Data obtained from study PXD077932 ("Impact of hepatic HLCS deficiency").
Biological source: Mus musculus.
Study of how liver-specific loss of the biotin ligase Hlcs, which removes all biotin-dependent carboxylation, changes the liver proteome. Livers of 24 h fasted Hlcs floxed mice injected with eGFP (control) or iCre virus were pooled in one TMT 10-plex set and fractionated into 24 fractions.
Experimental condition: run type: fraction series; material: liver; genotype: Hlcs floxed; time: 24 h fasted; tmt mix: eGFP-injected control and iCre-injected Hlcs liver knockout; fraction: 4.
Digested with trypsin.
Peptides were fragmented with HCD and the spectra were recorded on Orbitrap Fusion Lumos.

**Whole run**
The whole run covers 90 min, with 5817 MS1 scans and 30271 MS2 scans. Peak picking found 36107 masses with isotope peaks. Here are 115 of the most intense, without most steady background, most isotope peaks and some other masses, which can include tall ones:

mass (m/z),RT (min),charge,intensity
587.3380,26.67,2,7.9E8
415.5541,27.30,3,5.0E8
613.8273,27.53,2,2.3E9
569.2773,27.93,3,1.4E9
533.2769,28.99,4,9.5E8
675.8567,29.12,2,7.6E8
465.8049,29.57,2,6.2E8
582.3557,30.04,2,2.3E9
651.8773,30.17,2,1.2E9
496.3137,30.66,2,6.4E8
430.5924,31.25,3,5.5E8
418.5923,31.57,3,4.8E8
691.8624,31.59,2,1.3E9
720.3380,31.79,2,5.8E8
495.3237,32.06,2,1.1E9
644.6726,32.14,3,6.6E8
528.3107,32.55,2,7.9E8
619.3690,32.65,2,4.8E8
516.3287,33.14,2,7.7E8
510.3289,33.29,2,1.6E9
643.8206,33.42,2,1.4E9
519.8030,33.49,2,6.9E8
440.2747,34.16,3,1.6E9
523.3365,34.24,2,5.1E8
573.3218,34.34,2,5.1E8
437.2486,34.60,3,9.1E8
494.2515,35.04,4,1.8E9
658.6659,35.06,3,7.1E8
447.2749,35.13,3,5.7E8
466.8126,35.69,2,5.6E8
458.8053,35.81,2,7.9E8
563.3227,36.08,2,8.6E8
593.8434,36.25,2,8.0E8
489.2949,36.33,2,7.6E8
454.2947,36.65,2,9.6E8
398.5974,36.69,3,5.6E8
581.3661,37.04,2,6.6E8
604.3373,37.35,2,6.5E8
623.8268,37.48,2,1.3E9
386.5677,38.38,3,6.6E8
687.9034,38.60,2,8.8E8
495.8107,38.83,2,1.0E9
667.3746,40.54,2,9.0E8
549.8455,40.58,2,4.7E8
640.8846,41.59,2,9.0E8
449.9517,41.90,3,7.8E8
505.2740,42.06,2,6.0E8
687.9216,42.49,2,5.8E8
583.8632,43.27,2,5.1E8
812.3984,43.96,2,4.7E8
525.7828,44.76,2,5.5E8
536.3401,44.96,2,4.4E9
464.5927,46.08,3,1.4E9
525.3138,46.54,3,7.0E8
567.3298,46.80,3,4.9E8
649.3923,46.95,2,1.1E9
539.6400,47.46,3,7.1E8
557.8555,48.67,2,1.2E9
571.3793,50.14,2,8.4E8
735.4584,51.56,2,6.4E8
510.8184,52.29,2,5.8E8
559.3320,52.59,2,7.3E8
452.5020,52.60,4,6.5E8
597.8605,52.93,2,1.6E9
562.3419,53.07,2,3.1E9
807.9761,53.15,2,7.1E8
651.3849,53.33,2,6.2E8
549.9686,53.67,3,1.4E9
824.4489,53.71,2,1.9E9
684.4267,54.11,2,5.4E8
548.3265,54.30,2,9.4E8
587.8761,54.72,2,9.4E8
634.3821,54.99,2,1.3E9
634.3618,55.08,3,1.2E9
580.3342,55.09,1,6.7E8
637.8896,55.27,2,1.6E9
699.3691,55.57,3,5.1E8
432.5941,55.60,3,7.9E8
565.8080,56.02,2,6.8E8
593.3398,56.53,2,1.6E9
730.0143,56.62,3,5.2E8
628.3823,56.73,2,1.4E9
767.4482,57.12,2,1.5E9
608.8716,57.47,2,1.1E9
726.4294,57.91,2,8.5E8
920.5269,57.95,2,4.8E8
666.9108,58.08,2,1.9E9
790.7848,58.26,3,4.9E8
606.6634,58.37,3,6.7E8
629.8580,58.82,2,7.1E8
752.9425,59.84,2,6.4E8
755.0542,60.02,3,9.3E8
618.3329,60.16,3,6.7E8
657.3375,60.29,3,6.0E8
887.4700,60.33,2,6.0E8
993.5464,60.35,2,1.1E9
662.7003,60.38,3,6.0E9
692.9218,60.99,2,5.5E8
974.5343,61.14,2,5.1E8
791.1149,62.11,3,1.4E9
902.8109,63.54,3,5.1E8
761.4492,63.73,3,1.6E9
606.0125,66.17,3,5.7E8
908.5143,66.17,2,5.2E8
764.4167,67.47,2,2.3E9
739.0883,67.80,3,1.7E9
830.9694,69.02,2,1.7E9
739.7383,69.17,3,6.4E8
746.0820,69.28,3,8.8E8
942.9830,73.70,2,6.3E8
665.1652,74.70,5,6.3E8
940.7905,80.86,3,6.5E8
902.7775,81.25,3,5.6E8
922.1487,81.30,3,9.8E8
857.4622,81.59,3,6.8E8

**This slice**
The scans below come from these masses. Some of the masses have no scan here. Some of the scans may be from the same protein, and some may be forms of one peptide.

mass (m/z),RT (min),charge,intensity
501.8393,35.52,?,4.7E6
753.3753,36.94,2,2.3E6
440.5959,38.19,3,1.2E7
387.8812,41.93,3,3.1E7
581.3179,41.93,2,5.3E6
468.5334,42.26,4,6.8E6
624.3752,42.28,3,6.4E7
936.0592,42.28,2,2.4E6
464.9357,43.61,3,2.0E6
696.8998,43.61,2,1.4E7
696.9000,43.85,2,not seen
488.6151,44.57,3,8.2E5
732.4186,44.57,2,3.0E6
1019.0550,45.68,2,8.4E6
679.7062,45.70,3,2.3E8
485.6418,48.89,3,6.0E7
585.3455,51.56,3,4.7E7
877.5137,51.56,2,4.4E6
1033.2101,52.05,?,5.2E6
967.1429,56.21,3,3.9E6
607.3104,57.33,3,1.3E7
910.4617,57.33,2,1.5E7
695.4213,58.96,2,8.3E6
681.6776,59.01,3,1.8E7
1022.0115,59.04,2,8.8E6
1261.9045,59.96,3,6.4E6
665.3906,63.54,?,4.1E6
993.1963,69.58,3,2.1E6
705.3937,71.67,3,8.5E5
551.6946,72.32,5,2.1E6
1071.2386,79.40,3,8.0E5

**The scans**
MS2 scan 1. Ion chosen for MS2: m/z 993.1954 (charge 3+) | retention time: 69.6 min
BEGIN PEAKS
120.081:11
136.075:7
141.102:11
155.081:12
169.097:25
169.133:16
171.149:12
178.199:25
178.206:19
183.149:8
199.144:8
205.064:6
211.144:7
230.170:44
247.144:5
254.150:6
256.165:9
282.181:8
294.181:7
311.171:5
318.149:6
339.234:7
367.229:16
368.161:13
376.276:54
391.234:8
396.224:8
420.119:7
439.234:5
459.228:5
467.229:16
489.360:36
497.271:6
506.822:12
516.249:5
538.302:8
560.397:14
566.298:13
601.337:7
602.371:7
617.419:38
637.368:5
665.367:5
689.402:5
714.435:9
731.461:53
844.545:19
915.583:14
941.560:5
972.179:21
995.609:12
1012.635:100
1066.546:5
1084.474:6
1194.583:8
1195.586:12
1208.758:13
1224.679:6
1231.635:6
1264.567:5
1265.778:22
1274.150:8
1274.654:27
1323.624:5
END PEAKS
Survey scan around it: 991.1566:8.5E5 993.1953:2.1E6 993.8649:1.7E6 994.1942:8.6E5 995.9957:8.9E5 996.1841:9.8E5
Proposed peptides:
* VVGYFVSGC(+57.02)DPTIM(+15.99)GIGPVPAINGALK(+229.16) (confidence 0.98)
Protein: 3-ketoacyl-CoA thiolase, mitochondrial (Acaa2, Q8BWT1)
Annotation:
  120.08 F immonium
  136.08 Y immonium
  141.10 internal PA-CO
  155.08 internal GP
  169.10 internal PA
  171.15 a2
  199.14 b2
  205.06 internal M(+15.99)G
  230.17 whole tag
  247.14 internal FV
  254.15 internal GPV
  256.17 b3
  282.18 internal PAI
  294.18 internal PVP
  318.15 internal IM(+15.99)G
  368.16 internal GYF
  376.28 y1
  396.22 internal PAIN
  420.12 internal SGC(+57.02)D
  459.23 internal PTIM(+15.99)
  467.23 internal VGYF
  489.36 y2
  506.82 y8^2
  516.25 internal PTIM(+15.99)G
  538.30 a5
  560.40 y3
  566.30 b5
  617.42 y4
  637.37 a6
  665.37 b6
  714.44 y5-NH3
  731.46 y5
  844.55 y6
  915.58 y7
  995.61 y8-NH3
  1012.64 y8
  1084.47 b10
  1208.76 y10
  1264.57 b12-H2O
  1265.78 y11

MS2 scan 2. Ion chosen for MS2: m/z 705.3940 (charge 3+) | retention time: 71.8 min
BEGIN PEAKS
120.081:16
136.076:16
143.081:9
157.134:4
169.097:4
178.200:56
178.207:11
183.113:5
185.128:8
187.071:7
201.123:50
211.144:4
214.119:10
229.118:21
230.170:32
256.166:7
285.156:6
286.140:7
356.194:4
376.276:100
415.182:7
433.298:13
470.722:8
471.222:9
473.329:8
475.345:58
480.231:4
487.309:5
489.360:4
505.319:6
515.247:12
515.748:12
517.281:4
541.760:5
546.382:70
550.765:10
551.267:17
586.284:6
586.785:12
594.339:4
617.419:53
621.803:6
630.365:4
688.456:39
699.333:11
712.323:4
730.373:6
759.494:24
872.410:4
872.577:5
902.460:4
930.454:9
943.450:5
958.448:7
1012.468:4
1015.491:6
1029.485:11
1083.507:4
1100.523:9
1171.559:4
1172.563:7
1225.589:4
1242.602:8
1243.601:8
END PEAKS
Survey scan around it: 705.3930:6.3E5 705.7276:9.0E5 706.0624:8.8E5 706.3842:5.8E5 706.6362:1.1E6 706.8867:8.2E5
Proposed peptides:
* DIGEGNLSTAAAAALAAAAVK(+229.16) (confidence 0.99)
Protein: SWI/SNF complex subunit SMARCC2 (Smarcc2, Q6PDG5)
Annotation:
  143.08 internal AA
  157.13 internal AL-CO
  185.13 internal AL
  187.07 internal GE
  201.12 a2
  214.12 internal AAA
  229.12 b2
  230.17 whole tag
  256.17 internal AAL
  285.16 internal GNL
  286.14 b3
  376.28 y1
  415.18 b4
  475.35 y2
  546.38 y3
  617.42 y4
  688.46 y5
  699.33 b7
  759.49 y6
  872.58 y7
  930.45 a10
  958.45 b10
  1012.47 b11-NH3
  1029.49 b11
  1100.52 b12
  1171.56 b13
  1242.60 b14
  1243.60 b14 isotope

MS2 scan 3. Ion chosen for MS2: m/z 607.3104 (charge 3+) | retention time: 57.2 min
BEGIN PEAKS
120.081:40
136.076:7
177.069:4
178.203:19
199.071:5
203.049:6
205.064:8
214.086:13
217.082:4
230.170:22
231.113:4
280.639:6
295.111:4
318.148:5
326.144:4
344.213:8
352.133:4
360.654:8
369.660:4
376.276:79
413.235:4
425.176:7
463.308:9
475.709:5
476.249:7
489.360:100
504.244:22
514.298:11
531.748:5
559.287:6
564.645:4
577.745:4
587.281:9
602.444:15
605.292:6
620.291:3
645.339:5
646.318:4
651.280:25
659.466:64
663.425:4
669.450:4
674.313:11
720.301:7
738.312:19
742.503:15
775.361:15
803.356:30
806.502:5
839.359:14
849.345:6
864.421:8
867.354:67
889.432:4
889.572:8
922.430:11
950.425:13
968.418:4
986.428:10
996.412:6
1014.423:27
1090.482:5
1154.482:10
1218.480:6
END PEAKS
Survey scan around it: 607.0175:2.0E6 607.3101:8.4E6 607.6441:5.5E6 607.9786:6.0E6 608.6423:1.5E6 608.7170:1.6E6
Proposed peptides:
* (+229.16)-NC(+57.02)M(+15.99)SEFM(+15.99)GLIK(+229.16) (confidence 0.99)
Protein: Homogentisate 1,2-dioxygenase (Hgd, O09173)
Annotation:
  120.08 F immonium
  177.07 internal M(+15.99)G-CO
  199.07 internal SE-H2O
  205.06 internal M(+15.99)G
  217.08 internal SE
  230.17 whole tag
  295.11 internal FM(+15.99)
  318.15 internal M(+15.99)GL
  344.21 b1
  352.13 internal FM(+15.99)G
  376.28 y1
  476.25 a2
  489.36 y2
  504.24 b2
  587.28 b3-CH4SO
  602.44 y3
  651.28 b3
  659.47 y4
  674.31 b4-CH4SO
  720.30 b4-H2O
  738.31 b4
  742.50 y5-CH4SO
  803.36 b5-CH4SO
  806.50 y5
  839.36 a5
  849.35 b5-H2O
  867.35 b5
  889.57 y6-CH4SO
  950.43 b6-CH4SO
  986.43 a6
  996.41 b6-H2O
  1014.42 b6
  1154.48 b8-CH4SO
  1218.48 b8

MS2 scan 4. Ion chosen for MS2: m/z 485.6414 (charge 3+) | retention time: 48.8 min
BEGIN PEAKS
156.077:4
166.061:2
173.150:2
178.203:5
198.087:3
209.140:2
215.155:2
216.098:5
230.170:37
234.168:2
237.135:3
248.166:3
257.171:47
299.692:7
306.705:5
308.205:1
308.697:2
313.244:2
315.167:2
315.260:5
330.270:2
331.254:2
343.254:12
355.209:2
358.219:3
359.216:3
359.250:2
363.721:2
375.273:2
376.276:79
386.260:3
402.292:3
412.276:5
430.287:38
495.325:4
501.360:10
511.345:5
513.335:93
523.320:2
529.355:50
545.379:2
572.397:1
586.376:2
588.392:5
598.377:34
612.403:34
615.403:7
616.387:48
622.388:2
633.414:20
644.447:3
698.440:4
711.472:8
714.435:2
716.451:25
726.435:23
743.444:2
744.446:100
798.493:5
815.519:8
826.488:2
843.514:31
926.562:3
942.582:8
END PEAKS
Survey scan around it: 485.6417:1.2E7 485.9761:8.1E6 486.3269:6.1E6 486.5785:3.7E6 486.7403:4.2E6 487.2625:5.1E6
Proposed peptides:
* (+229.16)-LSVSQVVHK(+229.16) (confidence 0.99)
Protein: Serine (or cysteine) peptidase inhibitor, clade A, member 3K (Serpina3k, A0A0R4J0I1) (or a close relative)
Annotation:
  198.09 internal SQ-H2O
  209.14 internal VH-CO
  216.10 internal SQ
  230.17 whole tag
  237.14 internal VH
  257.17 y2^2
  306.71 y3^2
  315.17 internal VSQ
  315.26 a1
  343.25 b1
  359.25 y1-NH3
  376.28 y1
  402.29 a2
  412.28 b2-H2O
  430.29 b2
  495.33 y2-H2O
  501.36 a3
  511.35 b3-H2O
  513.34 y2
  529.36 b3
  588.39 a4
  598.38 b4-H2O
  612.40 y3
  616.39 b4
  711.47 y4
  716.45 a5
  726.44 b5-H2O
  744.45 b5
  815.52 a6
  826.49 b6-NH3
  843.51 b6
  926.56 y6
  942.58 b7

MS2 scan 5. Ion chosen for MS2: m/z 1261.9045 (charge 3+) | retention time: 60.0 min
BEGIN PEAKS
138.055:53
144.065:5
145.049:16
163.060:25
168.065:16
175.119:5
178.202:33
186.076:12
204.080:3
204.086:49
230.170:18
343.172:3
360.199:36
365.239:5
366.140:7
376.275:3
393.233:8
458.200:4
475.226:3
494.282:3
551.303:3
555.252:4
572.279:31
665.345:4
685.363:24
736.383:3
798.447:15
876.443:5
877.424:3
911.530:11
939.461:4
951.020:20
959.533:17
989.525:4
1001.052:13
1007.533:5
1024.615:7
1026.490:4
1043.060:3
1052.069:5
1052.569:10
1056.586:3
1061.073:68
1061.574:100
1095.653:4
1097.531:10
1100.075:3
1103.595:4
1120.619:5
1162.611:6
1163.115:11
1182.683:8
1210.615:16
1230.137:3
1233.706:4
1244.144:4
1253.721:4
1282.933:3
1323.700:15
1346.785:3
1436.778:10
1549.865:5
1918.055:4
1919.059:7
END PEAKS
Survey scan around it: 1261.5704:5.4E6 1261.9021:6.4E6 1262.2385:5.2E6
Proposed peptides:
* (+229.16)-YTGN(+1864.63)ASALLILPDQGR via the M+1 peak (confidence 0.90)
Protein: Serine (or cysteine) peptidase inhibitor, clade A, member 3K (Serpina3k, A0A0R4J0I1)
Annotation:
  138.06 oxonium HexNAc fragment
  144.07 oxonium HexNAc fragment
  168.07 oxonium HexNAc-2H2O
  175.12 y1
  186.08 oxonium HexNAc-H2O
  204.09 oxonium HexNAc
  230.17 whole tag
  343.17 y3-NH3
  360.20 y3
  365.24 a1
  366.14 oxonium HexHexNAc
  393.23 b1
  458.20 y4-NH3
  475.23 y4
  494.28 b2
  551.30 b3
  555.25 y5-NH3
  572.28 y5
  665.35 b4
  685.36 y6
  736.38 b5
  798.45 y7
  876.44 b7-H2O
  877.42 b7-NH3
  911.53 y8
  959.53 Y0^2
  989.53 b8-H2O
  1007.53 b8
  1024.62 y9
  1061.07 Y1^2
  1061.57 Y1^2 isotope
  1095.65 y10
  1103.60 b9-NH3
  1120.62 b9
  1162.61 Y2^2
  1163.12 Y2^2 isotope
  1182.68 y11
  1233.71 b10
  1253.72 y12
  1346.79 b11
  1918.06 Y0
  1919.06 Y0 isotope

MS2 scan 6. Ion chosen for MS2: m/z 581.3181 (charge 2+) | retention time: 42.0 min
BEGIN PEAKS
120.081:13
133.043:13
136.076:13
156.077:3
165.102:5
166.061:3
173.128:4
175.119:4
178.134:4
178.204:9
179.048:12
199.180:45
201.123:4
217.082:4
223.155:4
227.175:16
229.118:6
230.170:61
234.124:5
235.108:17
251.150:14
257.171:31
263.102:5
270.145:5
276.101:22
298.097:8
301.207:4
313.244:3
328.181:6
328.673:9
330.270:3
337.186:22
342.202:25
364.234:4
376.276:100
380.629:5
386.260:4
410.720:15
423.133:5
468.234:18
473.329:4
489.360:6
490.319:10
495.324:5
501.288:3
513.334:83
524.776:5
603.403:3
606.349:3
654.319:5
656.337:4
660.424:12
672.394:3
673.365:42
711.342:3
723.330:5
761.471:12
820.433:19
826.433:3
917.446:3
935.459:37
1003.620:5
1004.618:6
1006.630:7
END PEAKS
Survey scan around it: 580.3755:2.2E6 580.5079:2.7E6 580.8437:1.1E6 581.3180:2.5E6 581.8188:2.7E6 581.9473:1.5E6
Proposed peptides:
* LIDFC(+57.02)HK(+229.16) (confidence 0.99)
Protein: 1,5-anhydro-D-fructose reductase (Akr1e2, Q9DCT1)
Annotation:
  120.08 F immonium
  133.04 C(cam) immonium
  199.18 a2
  201.12 internal ID-CO
  227.18 b2
  229.12 internal ID
  230.17 whole tag
  235.11 internal DF-CO
  263.10 internal DF
  298.10 internal C(+57.02)H
  342.20 b3
  376.28 y1
  410.72 y4^2
  423.13 internal DFC(+57.02)
  468.23 y5^2
  495.32 y2-H2O
  513.33 y2
  524.78 y6^2
  656.34 y3-NH3
  673.37 y3
  820.43 y4
  917.45 y5-H2O
  935.46 y5

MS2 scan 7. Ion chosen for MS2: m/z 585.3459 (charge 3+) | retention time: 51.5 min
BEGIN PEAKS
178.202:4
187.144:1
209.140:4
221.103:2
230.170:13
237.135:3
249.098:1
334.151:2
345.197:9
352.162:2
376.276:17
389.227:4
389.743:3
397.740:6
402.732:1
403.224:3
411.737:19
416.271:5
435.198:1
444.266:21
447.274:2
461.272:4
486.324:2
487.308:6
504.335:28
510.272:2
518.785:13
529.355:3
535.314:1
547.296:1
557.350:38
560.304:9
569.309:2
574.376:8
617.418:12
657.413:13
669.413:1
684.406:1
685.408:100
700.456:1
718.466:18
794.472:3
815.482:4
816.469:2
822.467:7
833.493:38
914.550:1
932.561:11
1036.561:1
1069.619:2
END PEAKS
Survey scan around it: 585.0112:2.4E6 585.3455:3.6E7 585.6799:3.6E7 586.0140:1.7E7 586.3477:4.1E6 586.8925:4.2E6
Proposed peptides:
* (+229.16)-DVLQHVDTIQK(+229.16) (confidence 0.99)
Protein: Monoglyceride lipase (Mgll, O35678)
Annotation:
  209.14 internal HV-CO
  230.17 whole tag
  237.14 internal HV
  345.20 b1
  352.16 internal HVD
  376.28 y1
  402.73 b5-H2O^2
  403.22 b5-NH3^2
  411.74 b5^2
  416.27 a2
  444.27 b2
  461.27 b6^2
  486.32 y2-H2O
  487.31 y2-NH3
  504.34 y2
  510.27 b7-NH3^2
  518.79 b7^2
  529.36 a3
  535.31 y7^2
  557.35 b3
  560.30 b8-H2O^2
  569.31 b8^2
  617.42 y3
  657.41 a4
  685.41 b4
  700.46 y4-H2O
  718.47 y4
  794.47 a5
  815.48 y5-H2O
  816.47 y5-NH3
  822.47 b5
  833.49 y5
  914.55 y6-H2O
  932.56 y6
  1036.56 b7
  1069.62 y7

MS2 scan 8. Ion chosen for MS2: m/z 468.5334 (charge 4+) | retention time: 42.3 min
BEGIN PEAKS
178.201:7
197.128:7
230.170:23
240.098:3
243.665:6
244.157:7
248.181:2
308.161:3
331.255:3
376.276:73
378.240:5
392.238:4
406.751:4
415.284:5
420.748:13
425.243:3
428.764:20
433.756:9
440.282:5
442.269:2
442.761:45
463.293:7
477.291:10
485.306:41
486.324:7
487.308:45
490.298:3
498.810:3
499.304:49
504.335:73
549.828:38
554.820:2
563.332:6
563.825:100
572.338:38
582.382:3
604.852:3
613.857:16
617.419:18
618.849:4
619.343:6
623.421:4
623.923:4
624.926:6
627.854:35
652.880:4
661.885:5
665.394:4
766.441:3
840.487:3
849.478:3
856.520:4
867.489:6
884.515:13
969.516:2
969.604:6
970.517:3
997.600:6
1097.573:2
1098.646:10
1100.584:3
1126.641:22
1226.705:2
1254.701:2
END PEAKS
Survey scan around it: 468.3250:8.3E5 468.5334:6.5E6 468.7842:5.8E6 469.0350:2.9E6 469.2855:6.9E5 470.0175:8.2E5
Proposed peptides:
* (+229.16)-ARPQTTLEQLQK(+229.16) (confidence 0.99)
Protein: 3-ketoacyl-CoA thiolase, mitochondrial (Acaa2, Q8BWT1)
Annotation:
  230.17 whole tag
  244.16 y2-NH3^2
  376.28 y1
  392.24 b5^2
  433.76 b6-H2O^2
  440.28 b2-NH3
  442.76 b6^2
  486.32 y2-H2O
  487.31 y2-NH3
  490.30 b7-H2O^2
  499.30 b7^2
  504.34 y2
  554.82 b8-H2O^2
  563.83 b8^2
  617.42 y3
  618.85 b9-H2O^2
  619.34 b9-NH3^2
  627.85 b9^2
  665.39 b4-NH3
  766.44 b5-NH3
  856.52 a6
  867.49 b6-NH3
  884.52 b6
  969.60 a7
  997.60 b7
  1098.65 a8
  1126.64 b8
  1226.71 a9
  1254.70 b9

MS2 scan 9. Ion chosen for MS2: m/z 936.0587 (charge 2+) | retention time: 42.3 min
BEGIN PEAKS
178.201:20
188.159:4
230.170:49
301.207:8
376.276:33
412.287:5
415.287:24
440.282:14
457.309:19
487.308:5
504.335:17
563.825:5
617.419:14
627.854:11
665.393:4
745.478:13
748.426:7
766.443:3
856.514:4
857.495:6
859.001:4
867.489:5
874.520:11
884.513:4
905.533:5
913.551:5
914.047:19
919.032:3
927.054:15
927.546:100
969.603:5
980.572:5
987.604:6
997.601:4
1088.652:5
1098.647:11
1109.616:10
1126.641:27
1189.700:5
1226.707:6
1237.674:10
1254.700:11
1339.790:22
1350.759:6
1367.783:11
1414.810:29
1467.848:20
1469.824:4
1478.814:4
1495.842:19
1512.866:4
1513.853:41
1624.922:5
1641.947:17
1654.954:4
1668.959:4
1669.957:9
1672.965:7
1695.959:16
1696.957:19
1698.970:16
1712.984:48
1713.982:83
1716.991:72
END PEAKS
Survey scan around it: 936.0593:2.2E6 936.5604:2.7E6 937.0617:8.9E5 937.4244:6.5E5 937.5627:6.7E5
Same neutral mass as scan 8, in a different charge state and at about the same time. Recurring here: that scan's b7, b8, b8^2, b9, b9^2, y1, y2 and y3.
Proposed peptides:
* (+229.16)-ARPQTTLEQLQK(+229.16) (confidence 0.99)
Protein: 3-ketoacyl-CoA thiolase, mitochondrial (Acaa2, Q8BWT1)
Annotation:
  230.17 whole tag
  301.21 b1
  376.28 y1
  440.28 b2-NH3
  457.31 b2
  487.31 y2-NH3
  504.34 y2
  563.83 b8^2
  617.42 y3
  627.85 b9^2
  665.39 b4-NH3
  745.48 y4
  748.43 b11^2
  766.44 b5-NH3
  856.51 y5-H2O
  857.50 y5-NH3
  867.49 b6-NH3
  874.52 y5
  884.51 b6
  927.05 precursor-H2O^2
  927.55 precursor-NH3^2
  969.60 a7
  980.57 b7-NH3
  987.60 y6
  997.60 b7
  1088.65 y7
  1098.65 a8
  1109.62 b8-NH3
  1126.64 b8
  1189.70 y8
  1226.71 a9
  1237.67 b9-NH3
  1254.70 b9
  1339.79 a10
  1350.76 b10-NH3
  1367.78 b10
  1414.81 y10
  1467.85 a11
  1478.81 b11-NH3
  1495.84 b11

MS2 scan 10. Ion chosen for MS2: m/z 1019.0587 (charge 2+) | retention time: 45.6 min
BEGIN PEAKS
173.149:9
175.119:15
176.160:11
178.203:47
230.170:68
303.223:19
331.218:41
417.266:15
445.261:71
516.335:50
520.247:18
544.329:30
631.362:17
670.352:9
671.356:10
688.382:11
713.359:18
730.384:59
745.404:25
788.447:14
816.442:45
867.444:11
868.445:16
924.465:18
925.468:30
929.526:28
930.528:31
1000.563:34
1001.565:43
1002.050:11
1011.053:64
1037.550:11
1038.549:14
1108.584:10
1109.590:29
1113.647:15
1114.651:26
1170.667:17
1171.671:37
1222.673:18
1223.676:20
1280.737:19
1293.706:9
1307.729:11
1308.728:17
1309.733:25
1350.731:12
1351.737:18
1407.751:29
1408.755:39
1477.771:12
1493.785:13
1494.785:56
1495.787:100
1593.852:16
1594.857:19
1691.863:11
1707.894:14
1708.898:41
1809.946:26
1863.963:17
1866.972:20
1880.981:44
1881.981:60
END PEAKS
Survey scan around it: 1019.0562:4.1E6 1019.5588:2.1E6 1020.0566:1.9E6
Proposed peptides:
* (+229.16)-TNVSGGAIALGHPLGGSGSR (confidence 0.99)
Protein: 3-ketoacyl-CoA thiolase, mitochondrial (Acaa2, Q8BWT1)
Annotation:
  175.12 y1
  230.17 whole tag
  303.22 a1
  331.22 b1
  417.27 a2
  445.26 b2
  516.34 a3
  520.25 y6
  544.33 b3
  631.36 b4
  671.36 b5-NH3
  688.38 b5
  713.36 y8-NH3
  730.38 y8
  745.40 b6
  788.45 a7
  816.44 b7
  867.44 y9
  924.47 y10
  929.53 b8
  930.53 b8 isotope
  1000.56 b9
  1001.57 b9 isotope
  1037.55 y11
  1108.58 y12
  1113.65 b10
  1170.67 b11
  1307.73 b12
  1308.73 b12 isotope
  1309.73 b12 2nd isotope
  1493.79 y17

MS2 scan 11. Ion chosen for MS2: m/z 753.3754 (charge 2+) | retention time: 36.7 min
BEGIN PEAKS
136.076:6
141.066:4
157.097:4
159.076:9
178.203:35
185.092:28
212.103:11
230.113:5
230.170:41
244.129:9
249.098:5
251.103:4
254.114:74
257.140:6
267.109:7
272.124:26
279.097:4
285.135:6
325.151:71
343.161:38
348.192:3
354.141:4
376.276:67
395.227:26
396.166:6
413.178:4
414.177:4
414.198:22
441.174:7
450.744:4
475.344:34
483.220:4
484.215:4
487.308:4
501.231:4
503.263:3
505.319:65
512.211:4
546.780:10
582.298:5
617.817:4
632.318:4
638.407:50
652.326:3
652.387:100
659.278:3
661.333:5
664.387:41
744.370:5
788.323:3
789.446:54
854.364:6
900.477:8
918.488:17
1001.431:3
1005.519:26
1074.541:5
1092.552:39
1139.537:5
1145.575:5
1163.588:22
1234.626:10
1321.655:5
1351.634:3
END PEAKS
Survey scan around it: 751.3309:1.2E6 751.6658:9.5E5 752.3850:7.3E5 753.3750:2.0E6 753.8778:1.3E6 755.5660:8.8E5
Proposed peptides:
* (+42.01)-AASAASSEHFEK(+229.16) (confidence 0.99)
Protein: Vesicle transport through interaction with t-SNAREs homolog 1B (Vti1b, O88384)
Annotation:
  141.07 internal AS-H2O
  157.10 a2
  159.08 internal AS
  185.09 b2
  212.10 internal ASA-H2O
  230.11 internal ASA
  230.17 whole tag
  244.13 a3
  249.10 internal EH-H2O
  254.11 b3-H2O
  257.14 internal HF-CO
  267.11 internal EH
  272.12 b3
  285.14 internal HF
  325.15 b4-H2O
  343.16 b4
  354.14 internal SEH
  376.28 y1
  396.17 internal EHF-H2O
  414.18 internal EHF
  414.20 b5
  441.17 internal SSEH
  483.22 b6-H2O
  487.31 y2-H2O
  501.23 b6
  503.26 y6^2
  505.32 y2
  546.78 y7^2
  582.30 y8^2
  617.82 y9^2
  652.33 y10-H2O^2
  652.39 y3
  661.33 y10^2
  744.37 precursor-H2O^2
  789.45 y4
  854.36 b9
  900.48 y5-H2O
  918.49 y5
  1001.43 b10
  1005.52 y6
  1074.54 y7-H2O
  1092.55 y7
  1145.58 y8-H2O
  1163.59 y8
  1234.63 y9
  1321.66 y10

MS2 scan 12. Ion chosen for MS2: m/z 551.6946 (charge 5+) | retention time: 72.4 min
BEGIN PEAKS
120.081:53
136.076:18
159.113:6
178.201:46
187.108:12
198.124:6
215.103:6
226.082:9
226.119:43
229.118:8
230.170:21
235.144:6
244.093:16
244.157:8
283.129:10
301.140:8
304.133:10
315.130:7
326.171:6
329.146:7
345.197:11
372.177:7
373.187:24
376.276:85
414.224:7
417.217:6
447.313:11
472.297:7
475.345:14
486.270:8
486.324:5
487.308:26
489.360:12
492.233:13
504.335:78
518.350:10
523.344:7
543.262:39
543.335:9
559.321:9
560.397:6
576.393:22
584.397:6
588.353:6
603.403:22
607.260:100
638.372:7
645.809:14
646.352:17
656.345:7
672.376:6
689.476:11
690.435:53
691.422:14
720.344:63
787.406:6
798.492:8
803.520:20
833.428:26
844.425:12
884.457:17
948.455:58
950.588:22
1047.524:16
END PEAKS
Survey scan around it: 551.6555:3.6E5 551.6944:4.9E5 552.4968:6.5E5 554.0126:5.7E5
Proposed peptides:
* (+229.16)-DM(+15.99)DLIDVNEAFAPQFLSVQK(+229.16) (confidence 0.99)
Protein: 3-ketoacyl-CoA thiolase, mitochondrial (Acaa2, Q8BWT1)
Annotation:
  120.08 F immonium
  159.11 internal SV-CO
  187.11 internal SV
  198.12 internal PQ-CO
  215.10 internal DV
  226.08 internal NE-H2O
  226.12 internal PQ
  229.12 internal DL
  230.17 whole tag
  244.09 internal NE
  244.16 y2-NH3^2
  315.13 internal NEA
  329.15 internal DVN
  345.20 b1
  373.19 internal PQF
  376.28 y1
  486.27 internal PQFL
  486.32 y2-H2O
  487.31 y2-NH3
  492.23 b2
  504.34 y2
  543.26 b3-CH4SO
  588.35 y8^2
  603.40 y3
  607.26 b3
  656.35 b4-CH4SO
  672.38 internal PQFLSV
  690.44 y4
  720.34 b4
  803.52 y5
  833.43 b5
  884.46 b6-CH4SO
  948.46 b6
  950.59 y6
  1047.52 b7

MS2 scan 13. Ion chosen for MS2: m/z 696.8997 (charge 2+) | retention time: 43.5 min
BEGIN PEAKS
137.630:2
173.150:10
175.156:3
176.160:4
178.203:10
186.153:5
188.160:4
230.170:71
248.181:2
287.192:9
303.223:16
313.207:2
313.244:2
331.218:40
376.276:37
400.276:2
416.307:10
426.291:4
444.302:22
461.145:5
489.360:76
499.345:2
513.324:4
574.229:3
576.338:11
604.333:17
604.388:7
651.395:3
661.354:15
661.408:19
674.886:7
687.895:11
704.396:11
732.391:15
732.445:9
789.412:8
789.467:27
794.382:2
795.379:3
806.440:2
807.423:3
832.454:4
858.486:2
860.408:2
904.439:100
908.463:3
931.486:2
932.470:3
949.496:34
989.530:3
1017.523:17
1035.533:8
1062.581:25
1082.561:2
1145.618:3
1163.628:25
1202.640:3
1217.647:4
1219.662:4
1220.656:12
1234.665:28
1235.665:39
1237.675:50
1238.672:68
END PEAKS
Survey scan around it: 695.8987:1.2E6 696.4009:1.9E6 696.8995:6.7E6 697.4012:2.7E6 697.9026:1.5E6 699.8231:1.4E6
Proposed peptides:
* (+229.16)-TLC(+57.02)GAGDIK(+229.16) (confidence 0.99)
Protein: Homogentisate 1,2-dioxygenase (Hgd, O09173)
Annotation:
  230.17 whole tag
  303.22 a1
  331.22 b1
  376.28 y1
  416.31 a2
  426.29 b2-H2O
  444.30 b2
  489.36 y2
  576.34 a3
  604.33 b3
  604.39 y3
  661.35 b4
  661.41 y4
  687.90 precursor-H2O^2
  704.40 a5
  732.39 b5
  732.45 y5
  789.41 b6
  789.47 y6
  904.44 b7
  931.49 y7-H2O
  932.47 y7-NH3
  949.50 y7
  989.53 a8
  1017.52 b8
  1062.58 y8

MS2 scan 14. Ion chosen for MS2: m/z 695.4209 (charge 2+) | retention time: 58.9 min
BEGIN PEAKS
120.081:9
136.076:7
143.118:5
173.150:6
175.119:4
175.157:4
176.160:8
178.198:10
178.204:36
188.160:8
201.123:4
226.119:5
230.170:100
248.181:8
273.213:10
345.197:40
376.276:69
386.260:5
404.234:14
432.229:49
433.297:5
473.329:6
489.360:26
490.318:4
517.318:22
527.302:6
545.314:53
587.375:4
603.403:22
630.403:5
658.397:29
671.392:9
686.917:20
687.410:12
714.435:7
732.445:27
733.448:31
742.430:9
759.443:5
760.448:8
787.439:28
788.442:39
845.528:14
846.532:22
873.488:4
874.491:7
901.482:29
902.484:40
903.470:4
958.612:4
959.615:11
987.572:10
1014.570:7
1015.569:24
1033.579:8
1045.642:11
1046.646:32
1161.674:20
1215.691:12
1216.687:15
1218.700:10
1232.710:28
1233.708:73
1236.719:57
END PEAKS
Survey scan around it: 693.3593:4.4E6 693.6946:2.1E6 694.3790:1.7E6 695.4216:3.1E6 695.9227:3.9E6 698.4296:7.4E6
Proposed peptides:
* (+229.16)-DSLIENLK(+229.16) (confidence 0.99)
Protein: General vesicular transport factor p115 (Uso1, Q9Z1Z0)
Annotation:
  230.17 whole tag
  345.20 b1
  376.28 y1
  404.23 a2
  432.23 b2
  489.36 y2
  517.32 a3
  527.30 b3-H2O
  545.31 b3
  603.40 y3
  630.40 a4
  658.40 b4
  714.44 y4-H2O
  732.45 y4
  759.44 a5
  787.44 b5
  845.53 y5
  873.49 a6
  901.48 b6
  958.61 y6
  1014.57 b7
  1045.64 y7

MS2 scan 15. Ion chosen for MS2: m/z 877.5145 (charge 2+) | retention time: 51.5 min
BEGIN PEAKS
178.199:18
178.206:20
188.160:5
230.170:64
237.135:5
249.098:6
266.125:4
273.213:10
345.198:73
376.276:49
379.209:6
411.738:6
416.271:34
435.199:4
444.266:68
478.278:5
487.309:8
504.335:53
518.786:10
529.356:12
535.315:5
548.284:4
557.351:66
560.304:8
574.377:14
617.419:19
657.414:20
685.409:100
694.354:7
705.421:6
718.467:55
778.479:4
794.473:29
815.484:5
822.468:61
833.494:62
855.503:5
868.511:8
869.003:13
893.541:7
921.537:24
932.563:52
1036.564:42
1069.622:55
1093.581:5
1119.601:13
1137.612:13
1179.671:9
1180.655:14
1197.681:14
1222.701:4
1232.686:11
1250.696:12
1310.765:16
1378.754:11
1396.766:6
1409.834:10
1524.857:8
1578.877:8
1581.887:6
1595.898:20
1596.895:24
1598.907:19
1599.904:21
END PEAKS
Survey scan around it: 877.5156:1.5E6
The same neutral mass as scan 7, at another charge and at about the same time. The peaks in common include scan 7's y1, y2, y3, y4, y5, y6, y7 and y7^2.
Proposed peptides:
* (+229.16)-DVLQHVDTIQK(+229.16) (confidence 0.99)
Protein: Monoglyceride lipase (Mgll, O35678)
Annotation:
  230.17 whole tag
  237.14 internal HV
  266.13 internal QH
  345.20 b1
  376.28 y1
  379.21 internal LQH
  411.74 b5^2
  416.27 a2
  444.27 b2
  478.28 internal VLQH
  487.31 y2-NH3
  504.34 y2
  518.79 b7^2
  529.36 a3
  535.32 y7^2
  557.35 b3
  560.30 b8-H2O^2
  617.42 y3
  657.41 a4
  685.41 b4
  705.42 y10^2
  718.47 y4
  794.47 a5
  815.48 y5-H2O
  822.47 b5
  833.49 y5
  868.51 precursor-H2O^2
  869.00 precursor-NH3^2
  893.54 a6
  921.54 b6
  932.56 y6
  1036.56 b7
  1069.62 y7
  1119.60 b8-H2O
  1137.61 b8
  1179.67 y8-H2O
  1180.66 y8-NH3
  1197.68 y8
  1222.70 a9
  1232.69 b9-H2O
  1250.70 b9
  1310.77 y9
  1378.75 b10
  1409.83 y10

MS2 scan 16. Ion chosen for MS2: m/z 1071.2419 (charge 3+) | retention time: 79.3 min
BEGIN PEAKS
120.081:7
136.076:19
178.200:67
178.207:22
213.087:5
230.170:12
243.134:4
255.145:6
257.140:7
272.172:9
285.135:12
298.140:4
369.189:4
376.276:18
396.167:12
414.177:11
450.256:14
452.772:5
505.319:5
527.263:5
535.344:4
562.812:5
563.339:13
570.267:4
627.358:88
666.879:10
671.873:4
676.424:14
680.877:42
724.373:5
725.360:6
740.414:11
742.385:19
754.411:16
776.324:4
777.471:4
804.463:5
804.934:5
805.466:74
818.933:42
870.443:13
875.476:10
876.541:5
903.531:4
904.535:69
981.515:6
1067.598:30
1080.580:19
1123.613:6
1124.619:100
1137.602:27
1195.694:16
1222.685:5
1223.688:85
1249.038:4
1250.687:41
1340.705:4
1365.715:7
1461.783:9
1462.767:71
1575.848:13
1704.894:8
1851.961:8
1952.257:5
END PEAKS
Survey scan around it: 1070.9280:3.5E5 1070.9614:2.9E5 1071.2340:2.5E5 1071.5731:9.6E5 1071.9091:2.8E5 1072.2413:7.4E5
Proposed peptides:
* (+229.16)-GYILEVYGVHFELPDLGPIGAN(+0.98)GLANPR (confidence 0.99)
Protein: Homogentisate 1,2-dioxygenase (Hgd, O09173)
Annotation:
  120.08 F immonium
  136.08 Y immonium
  213.09 internal PD
  230.17 whole tag
  243.13 internal LE
  255.15 y2-NH3
  257.14 internal HF-CO
  272.17 y2
  285.14 internal HF
  369.19 y3-NH3
  396.17 internal HFE-H2O
  414.18 internal HFE
  450.26 b2
  527.26 internal HFEL
  535.34 a3
  563.34 b3
  627.36 y6
  671.87 b10-H2O^2
  676.42 b4
  680.88 b10^2
  725.36 y7-NH3
  742.39 y7
  754.41 b11^2
  777.47 a5
  805.47 b5
  818.93 b12^2
  870.44 y9
  875.48 b13^2
  876.54 a6
  904.54 b6
  981.52 b15^2
  1067.60 b7
  1080.58 y11
  1124.62 b8
  1137.60 y12
  1195.69 a9
  1223.69 b9
  1250.69 y13
  1365.72 y14
  1462.77 y15
  1575.85 y16
  1704.89 y17
  1851.96 y18

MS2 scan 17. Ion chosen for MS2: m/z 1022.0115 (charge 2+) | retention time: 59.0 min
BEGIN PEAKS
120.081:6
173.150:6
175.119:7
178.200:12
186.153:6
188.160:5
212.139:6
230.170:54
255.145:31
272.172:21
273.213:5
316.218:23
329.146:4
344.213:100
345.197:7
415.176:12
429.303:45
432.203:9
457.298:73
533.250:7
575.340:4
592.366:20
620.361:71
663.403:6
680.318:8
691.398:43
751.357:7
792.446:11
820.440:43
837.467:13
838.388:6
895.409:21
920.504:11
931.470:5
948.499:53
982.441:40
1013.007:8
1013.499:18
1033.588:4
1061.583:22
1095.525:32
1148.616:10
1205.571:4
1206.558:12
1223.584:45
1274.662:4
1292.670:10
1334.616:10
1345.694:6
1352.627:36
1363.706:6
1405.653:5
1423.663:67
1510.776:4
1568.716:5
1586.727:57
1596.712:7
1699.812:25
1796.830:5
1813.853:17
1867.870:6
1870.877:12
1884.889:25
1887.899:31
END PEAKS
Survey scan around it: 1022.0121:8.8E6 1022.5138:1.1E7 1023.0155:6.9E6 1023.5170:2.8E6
Proposed peptides:
* (+229.16)-NLYAEQLSGSAFTC(+57.02)PR (confidence 0.99)
Protein: Homogentisate 1,2-dioxygenase (Hgd, O09173)
Annotation:
  120.08 F immonium
  175.12 y1
  230.17 whole tag
  255.15 y2-NH3
  272.17 y2
  316.22 a1
  329.15 internal AEQ
  344.21 b1
  415.18 y3-NH3
  429.30 a2
  432.20 y3
  457.30 b2
  533.25 y4
  592.37 a3
  620.36 b3
  663.40 a4
  680.32 y5
  691.40 b4
  751.36 y6
  792.45 a5
  820.44 b5
  838.39 y7
  895.41 y8
  920.50 a6
  931.47 b6-NH3
  948.50 b6
  982.44 y9
  1013.01 precursor-H2O^2
  1013.50 precursor-NH3^2
  1033.59 a7
  1061.58 b7
  1095.53 y10
  1148.62 b8
  1205.57 y11-H2O
  1206.56 y11-NH3
  1223.58 y11
  1274.66 b10-H2O
  1292.67 b10
  1334.62 y12-H2O
  1345.69 b11-H2O
  1352.63 y12
  1363.71 b11
  1405.65 y13-H2O
  1423.66 y13
  1510.78 b12
  1568.72 y14-H2O
  1586.73 y14
  1699.81 y15

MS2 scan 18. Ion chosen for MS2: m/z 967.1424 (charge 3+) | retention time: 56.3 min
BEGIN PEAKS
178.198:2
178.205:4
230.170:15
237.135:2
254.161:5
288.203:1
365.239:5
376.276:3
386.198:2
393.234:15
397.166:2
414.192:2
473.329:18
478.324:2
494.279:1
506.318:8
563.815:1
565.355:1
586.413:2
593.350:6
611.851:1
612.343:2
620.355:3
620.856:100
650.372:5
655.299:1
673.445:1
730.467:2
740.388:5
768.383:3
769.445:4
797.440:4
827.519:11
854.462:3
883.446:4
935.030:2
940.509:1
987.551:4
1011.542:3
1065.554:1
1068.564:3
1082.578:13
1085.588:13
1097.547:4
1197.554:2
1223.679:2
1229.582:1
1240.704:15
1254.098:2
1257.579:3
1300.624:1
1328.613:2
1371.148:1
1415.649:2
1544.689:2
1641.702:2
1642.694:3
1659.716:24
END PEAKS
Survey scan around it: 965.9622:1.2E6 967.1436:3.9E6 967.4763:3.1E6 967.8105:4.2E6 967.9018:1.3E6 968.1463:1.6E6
Proposed peptides:
* (+229.16)-YISGFGNEC(+57.02)ASEDPRC(+57.02)PGSLPK(+229.16) (confidence 0.99)
Protein: Homogentisate 1,2-dioxygenase (Hgd, O09173)
Annotation:
  230.17 whole tag
  254.16 internal PR
  365.24 a1
  376.28 y1
  393.23 b1
  414.19 internal PRC(+57.02)
  473.33 y2
  478.32 a2
  494.28 y7^2
  506.32 b2
  563.82 y8-NH3^2
  565.36 a3
  586.41 y3
  593.35 b3
  611.85 y9-H2O^2
  612.34 y9-NH3^2
  620.86 y9^2
  650.37 b4
  655.30 internal PRC(+57.02)PGS
  673.45 y4
  730.47 y5
  769.45 a5
  797.44 b5
  827.52 y6
  854.46 b6
  987.55 y7
  1097.55 b8
  1197.55 y20^2
  1223.68 y9-NH3
  1229.58 a9
  1240.70 y9
  1254.10 y21^2
  1257.58 b9
  1300.62 a10
  1328.61 b10
  1415.65 b11
  1544.69 b12
  1641.70 b13-H2O
  1642.69 b13-NH3
  1659.72 b13

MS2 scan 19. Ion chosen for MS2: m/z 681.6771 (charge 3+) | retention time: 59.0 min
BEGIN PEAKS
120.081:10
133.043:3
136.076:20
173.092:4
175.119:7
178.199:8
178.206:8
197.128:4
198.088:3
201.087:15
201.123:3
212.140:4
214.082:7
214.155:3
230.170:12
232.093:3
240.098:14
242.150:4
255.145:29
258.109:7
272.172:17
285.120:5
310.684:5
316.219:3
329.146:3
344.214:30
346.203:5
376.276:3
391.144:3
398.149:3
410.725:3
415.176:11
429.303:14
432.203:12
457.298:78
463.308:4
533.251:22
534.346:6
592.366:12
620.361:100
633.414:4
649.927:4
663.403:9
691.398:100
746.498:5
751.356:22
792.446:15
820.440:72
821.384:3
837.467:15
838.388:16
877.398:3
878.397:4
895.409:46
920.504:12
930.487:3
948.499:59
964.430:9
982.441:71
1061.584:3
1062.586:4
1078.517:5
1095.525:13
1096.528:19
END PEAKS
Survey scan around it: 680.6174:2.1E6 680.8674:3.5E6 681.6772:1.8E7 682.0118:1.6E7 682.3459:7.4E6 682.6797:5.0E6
The same neutral mass as scan 17, at another charge and at about the same time. Shared peaks include scan 17's y2, y3, y4, y6, y7, y8, y9 and y10.
Proposed peptides:
* (+229.16)-NLYAEQLSGSAFTC(+57.02)PR (confidence 0.99)
Protein: Homogentisate 1,2-dioxygenase (Hgd, O09173)
Annotation:
  120.08 F immonium
  133.04 C(cam) immonium
  136.08 Y immonium
  173.09 internal AE-CO
  175.12 y1
  201.09 internal AE
  201.12 internal LS
  214.08 internal SGS-H2O
  214.16 internal QL-CO
  230.17 whole tag
  232.09 internal SGS
  240.10 internal EQ-H2O
  242.15 internal QL
  255.15 y2-NH3
  258.11 internal EQ
  272.17 y2
  316.22 a1
  329.15 internal AEQ
  344.21 b1
  415.18 y3-NH3
  429.30 a2
  432.20 y3
  457.30 b2
  533.25 y4
  592.37 a3
  620.36 b3
  663.40 a4
  691.40 b4
  751.36 y6
  792.45 a5
  820.44 b5
  838.39 y7
  877.40 y8-H2O
  878.40 y8-H2O isotope
  895.41 y8
  920.50 a6
  930.49 b6-H2O
  948.50 b6
  964.43 y9-H2O
  982.44 y9
  1061.58 b7
  1062.59 b7 isotope
  1095.53 y10

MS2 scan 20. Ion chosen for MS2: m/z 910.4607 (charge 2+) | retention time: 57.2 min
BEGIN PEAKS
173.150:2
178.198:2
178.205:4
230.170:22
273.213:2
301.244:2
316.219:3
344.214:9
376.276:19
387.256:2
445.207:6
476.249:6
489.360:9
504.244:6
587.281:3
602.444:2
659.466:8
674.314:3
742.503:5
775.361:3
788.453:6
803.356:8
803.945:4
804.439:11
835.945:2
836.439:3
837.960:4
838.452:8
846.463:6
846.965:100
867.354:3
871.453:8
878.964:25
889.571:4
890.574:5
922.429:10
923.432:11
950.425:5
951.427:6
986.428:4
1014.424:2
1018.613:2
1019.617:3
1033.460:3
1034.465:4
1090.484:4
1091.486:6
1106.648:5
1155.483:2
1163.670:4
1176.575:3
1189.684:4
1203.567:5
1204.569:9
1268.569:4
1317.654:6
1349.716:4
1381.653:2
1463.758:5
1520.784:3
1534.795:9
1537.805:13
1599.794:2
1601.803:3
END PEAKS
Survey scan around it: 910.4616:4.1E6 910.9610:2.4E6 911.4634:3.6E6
The same neutral mass as scan 3, in a different charge state and at about the same time. Recurring here: scan 3's b1, b2, b5, b6, y1, y2, y3 and y4.
Proposed peptides:
* (+229.16)-NC(+57.02)M(+15.99)SEFM(+15.99)GLIK(+229.16) (confidence 0.90)
Protein: Homogentisate 1,2-dioxygenase (Hgd, O09173)
Annotation:
  230.17 whole tag
  316.22 a1
  344.21 b1
  376.28 y1
  476.25 a2
  489.36 y2
  504.24 b2
  587.28 b3-CH4SO
  602.44 y3
  659.47 y4
  674.31 b4-CH4SO
  742.50 y5-CH4SO
  803.36 b5-CH4SO
  867.35 b5
  889.57 y6-CH4SO
  950.43 b6-CH4SO
  951.43 b6-CH4SO isotope
  986.43 a6
  1014.42 b6
  1018.61 y7-CH4SO

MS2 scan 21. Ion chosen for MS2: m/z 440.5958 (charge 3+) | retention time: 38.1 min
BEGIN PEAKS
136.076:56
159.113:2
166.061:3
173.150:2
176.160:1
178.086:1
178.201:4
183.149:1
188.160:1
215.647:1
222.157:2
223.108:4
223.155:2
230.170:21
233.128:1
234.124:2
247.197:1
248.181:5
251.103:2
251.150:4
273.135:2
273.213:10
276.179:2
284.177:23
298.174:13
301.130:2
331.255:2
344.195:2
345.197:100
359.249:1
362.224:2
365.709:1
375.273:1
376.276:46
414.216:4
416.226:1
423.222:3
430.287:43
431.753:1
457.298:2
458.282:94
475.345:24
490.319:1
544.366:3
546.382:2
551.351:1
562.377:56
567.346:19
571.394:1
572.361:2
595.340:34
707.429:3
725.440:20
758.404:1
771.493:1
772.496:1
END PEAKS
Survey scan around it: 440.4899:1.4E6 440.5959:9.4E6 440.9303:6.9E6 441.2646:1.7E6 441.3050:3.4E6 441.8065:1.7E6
Proposed peptides:
* (+229.16)-DIHYSVK(+229.16) (confidence 0.99)
Protein: Ribosome maturation protein SBDS (Sbds, P70122)
Annotation:
  136.08 Y immonium
  223.11 internal YS-CO
  223.16 internal IH-CO
  230.17 whole tag
  251.10 internal YS
  251.15 internal IH
  273.14 internal HY-CO
  298.17 b3^2
  301.13 internal HY
  345.20 b1
  359.25 y1-NH3
  376.28 y1
  414.22 b5-H2O^2
  423.22 b5^2
  430.29 a2
  431.75 y5^2
  458.28 b2
  475.35 y2
  544.37 y3-H2O
  562.38 y3
  567.35 a3
  595.34 b3
  707.43 y4-H2O
  725.44 y4
  758.40 b4

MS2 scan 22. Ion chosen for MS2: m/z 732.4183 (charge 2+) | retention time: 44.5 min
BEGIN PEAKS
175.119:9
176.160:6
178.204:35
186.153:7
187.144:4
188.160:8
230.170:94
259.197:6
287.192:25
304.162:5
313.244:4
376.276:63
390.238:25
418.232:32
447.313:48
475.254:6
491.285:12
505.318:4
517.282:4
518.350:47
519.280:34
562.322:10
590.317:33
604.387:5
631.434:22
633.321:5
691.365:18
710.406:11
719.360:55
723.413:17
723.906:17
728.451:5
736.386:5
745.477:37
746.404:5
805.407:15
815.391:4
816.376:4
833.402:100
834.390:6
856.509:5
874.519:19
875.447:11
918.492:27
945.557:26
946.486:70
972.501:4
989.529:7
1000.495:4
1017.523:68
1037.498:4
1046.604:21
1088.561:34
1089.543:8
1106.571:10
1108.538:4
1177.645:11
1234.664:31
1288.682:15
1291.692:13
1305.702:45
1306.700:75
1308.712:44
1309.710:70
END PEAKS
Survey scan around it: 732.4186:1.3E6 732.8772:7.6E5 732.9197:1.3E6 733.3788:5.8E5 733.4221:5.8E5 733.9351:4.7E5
Proposed peptides:
* (+229.16)-GMTAENLAAK(+229.16) (confidence 0.99)
Protein: 3-ketoacyl-CoA thiolase, mitochondrial (Acaa2, Q8BWT1)
Annotation:
  230.17 whole tag
  259.20 a1
  287.19 b1
  376.28 y1
  390.24 a2
  418.23 b2
  447.31 y2
  491.29 a3
  518.35 y3
  519.28 b3
  562.32 a4
  590.32 b4
  631.43 y4
  691.37 a5
  719.36 b5
  723.41 precursor-H2O^2
  723.91 precursor-NH3^2
  728.45 y5-NH3
  745.48 y5
  805.41 a6
  815.39 b6-H2O
  816.38 b6-NH3
  833.40 b6
  856.51 y6-H2O
  874.52 y6
  918.49 a7
  945.56 y7
  946.49 b7
  989.53 a8
  1000.50 b8-NH3
  1017.52 b8
  1046.60 y8
  1088.56 b9
  1177.65 y9

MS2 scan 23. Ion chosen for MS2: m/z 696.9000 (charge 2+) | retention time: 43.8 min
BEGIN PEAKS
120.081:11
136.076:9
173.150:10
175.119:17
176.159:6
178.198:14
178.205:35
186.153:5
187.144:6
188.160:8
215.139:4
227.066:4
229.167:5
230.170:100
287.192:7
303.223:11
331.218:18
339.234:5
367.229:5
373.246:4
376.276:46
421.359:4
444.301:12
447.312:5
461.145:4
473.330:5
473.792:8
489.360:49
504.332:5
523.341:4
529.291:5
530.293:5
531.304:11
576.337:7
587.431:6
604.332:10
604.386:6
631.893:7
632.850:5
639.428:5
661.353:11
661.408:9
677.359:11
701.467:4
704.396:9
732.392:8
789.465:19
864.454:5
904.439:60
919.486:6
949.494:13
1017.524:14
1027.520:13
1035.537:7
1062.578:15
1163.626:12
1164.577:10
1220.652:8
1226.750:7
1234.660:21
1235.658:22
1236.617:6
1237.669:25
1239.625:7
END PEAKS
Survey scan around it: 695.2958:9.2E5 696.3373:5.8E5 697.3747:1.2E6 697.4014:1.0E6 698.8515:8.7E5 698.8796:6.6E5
Same precursor as scan 13 and at about the same time. The peaks in common include that scan's b8, y1, y2, y3, y4, y6, y7 and y8.
Proposed peptides:
* (+229.16)-TLC(+57.02)GAGDIK(+229.16) (confidence 0.99)
Protein: Homogentisate 1,2-dioxygenase (Hgd, O09173)
Annotation:
  230.17 whole tag
  303.22 a1
  331.22 b1
  376.28 y1
  444.30 b2
  489.36 y2
  576.34 a3
  604.33 b3
  604.39 y3
  661.35 b4
  661.41 y4
  704.40 a5
  732.39 b5
  789.47 y6
  904.44 b7
  949.49 y7
  1017.52 b8
  1062.58 y8

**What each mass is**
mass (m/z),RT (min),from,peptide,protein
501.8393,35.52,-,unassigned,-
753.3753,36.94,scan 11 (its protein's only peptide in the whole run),(+42.01)-AASAASSEHFEK(+229.16),Vti1b (rests on one peptide)
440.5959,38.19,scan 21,(+229.16)-DIHYSVK(+229.16),Sbds
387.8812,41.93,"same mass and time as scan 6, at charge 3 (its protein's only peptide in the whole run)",LIDFC(+57.02)HK(+229.16),Akr1e2 (rests on one peptide)
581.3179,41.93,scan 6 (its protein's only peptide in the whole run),LIDFC(+57.02)HK(+229.16),Akr1e2 (rests on one peptide)
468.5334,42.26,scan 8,(+229.16)-ARPQTTLEQLQK(+229.16),Acaa2
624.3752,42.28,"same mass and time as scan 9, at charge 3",(+229.16)-ARPQTTLEQLQK(+229.16),Acaa2
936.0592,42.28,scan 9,(+229.16)-ARPQTTLEQLQK(+229.16),Acaa2
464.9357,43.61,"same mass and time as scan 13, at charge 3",(+229.16)-TLC(+57.02)GAGDIK(+229.16),Hgd
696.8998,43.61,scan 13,(+229.16)-TLC(+57.02)GAGDIK(+229.16),Hgd
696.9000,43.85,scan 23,(+229.16)-TLC(+57.02)GAGDIK(+229.16),Hgd
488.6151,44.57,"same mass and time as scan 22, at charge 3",(+229.16)-GMTAENLAAK(+229.16),Acaa2
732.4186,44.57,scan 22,(+229.16)-GMTAENLAAK(+229.16),Acaa2
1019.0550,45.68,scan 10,(+229.16)-TNVSGGAIALGHPLGGSGSR,Acaa2
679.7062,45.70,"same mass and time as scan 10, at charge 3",(+229.16)-TNVSGGAIALGHPLGGSGSR,Acaa2
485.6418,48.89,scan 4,(+229.16)-LSVSQVVHK(+229.16),Serpina3k (or a close relative)
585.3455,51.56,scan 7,(+229.16)-DVLQHVDTIQK(+229.16),Mgll
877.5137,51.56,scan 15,(+229.16)-DVLQHVDTIQK(+229.16),Mgll
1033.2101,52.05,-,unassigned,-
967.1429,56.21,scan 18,(+229.16)-YISGFGNEC(+57.02)ASEDPRC(+57.02)PGSLPK(+229.16),Hgd
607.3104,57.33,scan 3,(+229.16)-NC(+57.02)M(+15.99)SEFM(+15.99)GLIK(+229.16),Hgd
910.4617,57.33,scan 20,(+229.16)-NC(+57.02)M(+15.99)SEFM(+15.99)GLIK(+229.16),Hgd
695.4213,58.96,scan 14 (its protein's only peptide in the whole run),(+229.16)-DSLIENLK(+229.16),Uso1 (rests on one peptide)
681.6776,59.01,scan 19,(+229.16)-NLYAEQLSGSAFTC(+57.02)PR,Hgd
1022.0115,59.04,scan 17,(+229.16)-NLYAEQLSGSAFTC(+57.02)PR,Hgd
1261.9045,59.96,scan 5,(+229.16)-YTGN(+1864.63)ASALLILPDQGR via the M+1 peak,Serpina3k
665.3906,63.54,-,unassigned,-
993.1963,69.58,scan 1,VVGYFVSGC(+57.02)DPTIM(+15.99)GIGPVPAINGALK(+229.16),Acaa2
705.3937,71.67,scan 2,DIGEGNLSTAAAAALAAAAVK(+229.16),Smarcc2
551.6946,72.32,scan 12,(+229.16)-DM(+15.99)DLIDVNEAFAPQFLSVQK(+229.16),Acaa2
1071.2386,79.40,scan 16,(+229.16)-GYILEVYGVHFELPDLGPIGAN(+0.98)GLANPR,Hgd

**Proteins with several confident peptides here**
- Scans 1, 8, 9, 10, 12 and 22: 5 peptides of 3-ketoacyl-CoA thiolase, mitochondrial (Acaa2, Q8BWT1). These scans cover residues 162-171, 223-234, 279-305, 313-332 and 341-360 of its 397 residues.
- Scans 3, 13, 16, 17, 18, 19, 20 and 23: 5 peptides of Homogentisate 1,2-dioxygenase (Hgd, O09173). These scans cover residues 6-27, 38-53, 118-126, 198-225 and 337-347 of its 445 residues.
- Scans 4 and 5: 2 peptides of Serine (or cysteine) peptidase inhibitor, clade A, member 3K (Serpina3k, A0A0R4J0I1). These scans cover residues 267-282 and 352-360 of its 418 residues. 1 of the peptides could also come from a close relative.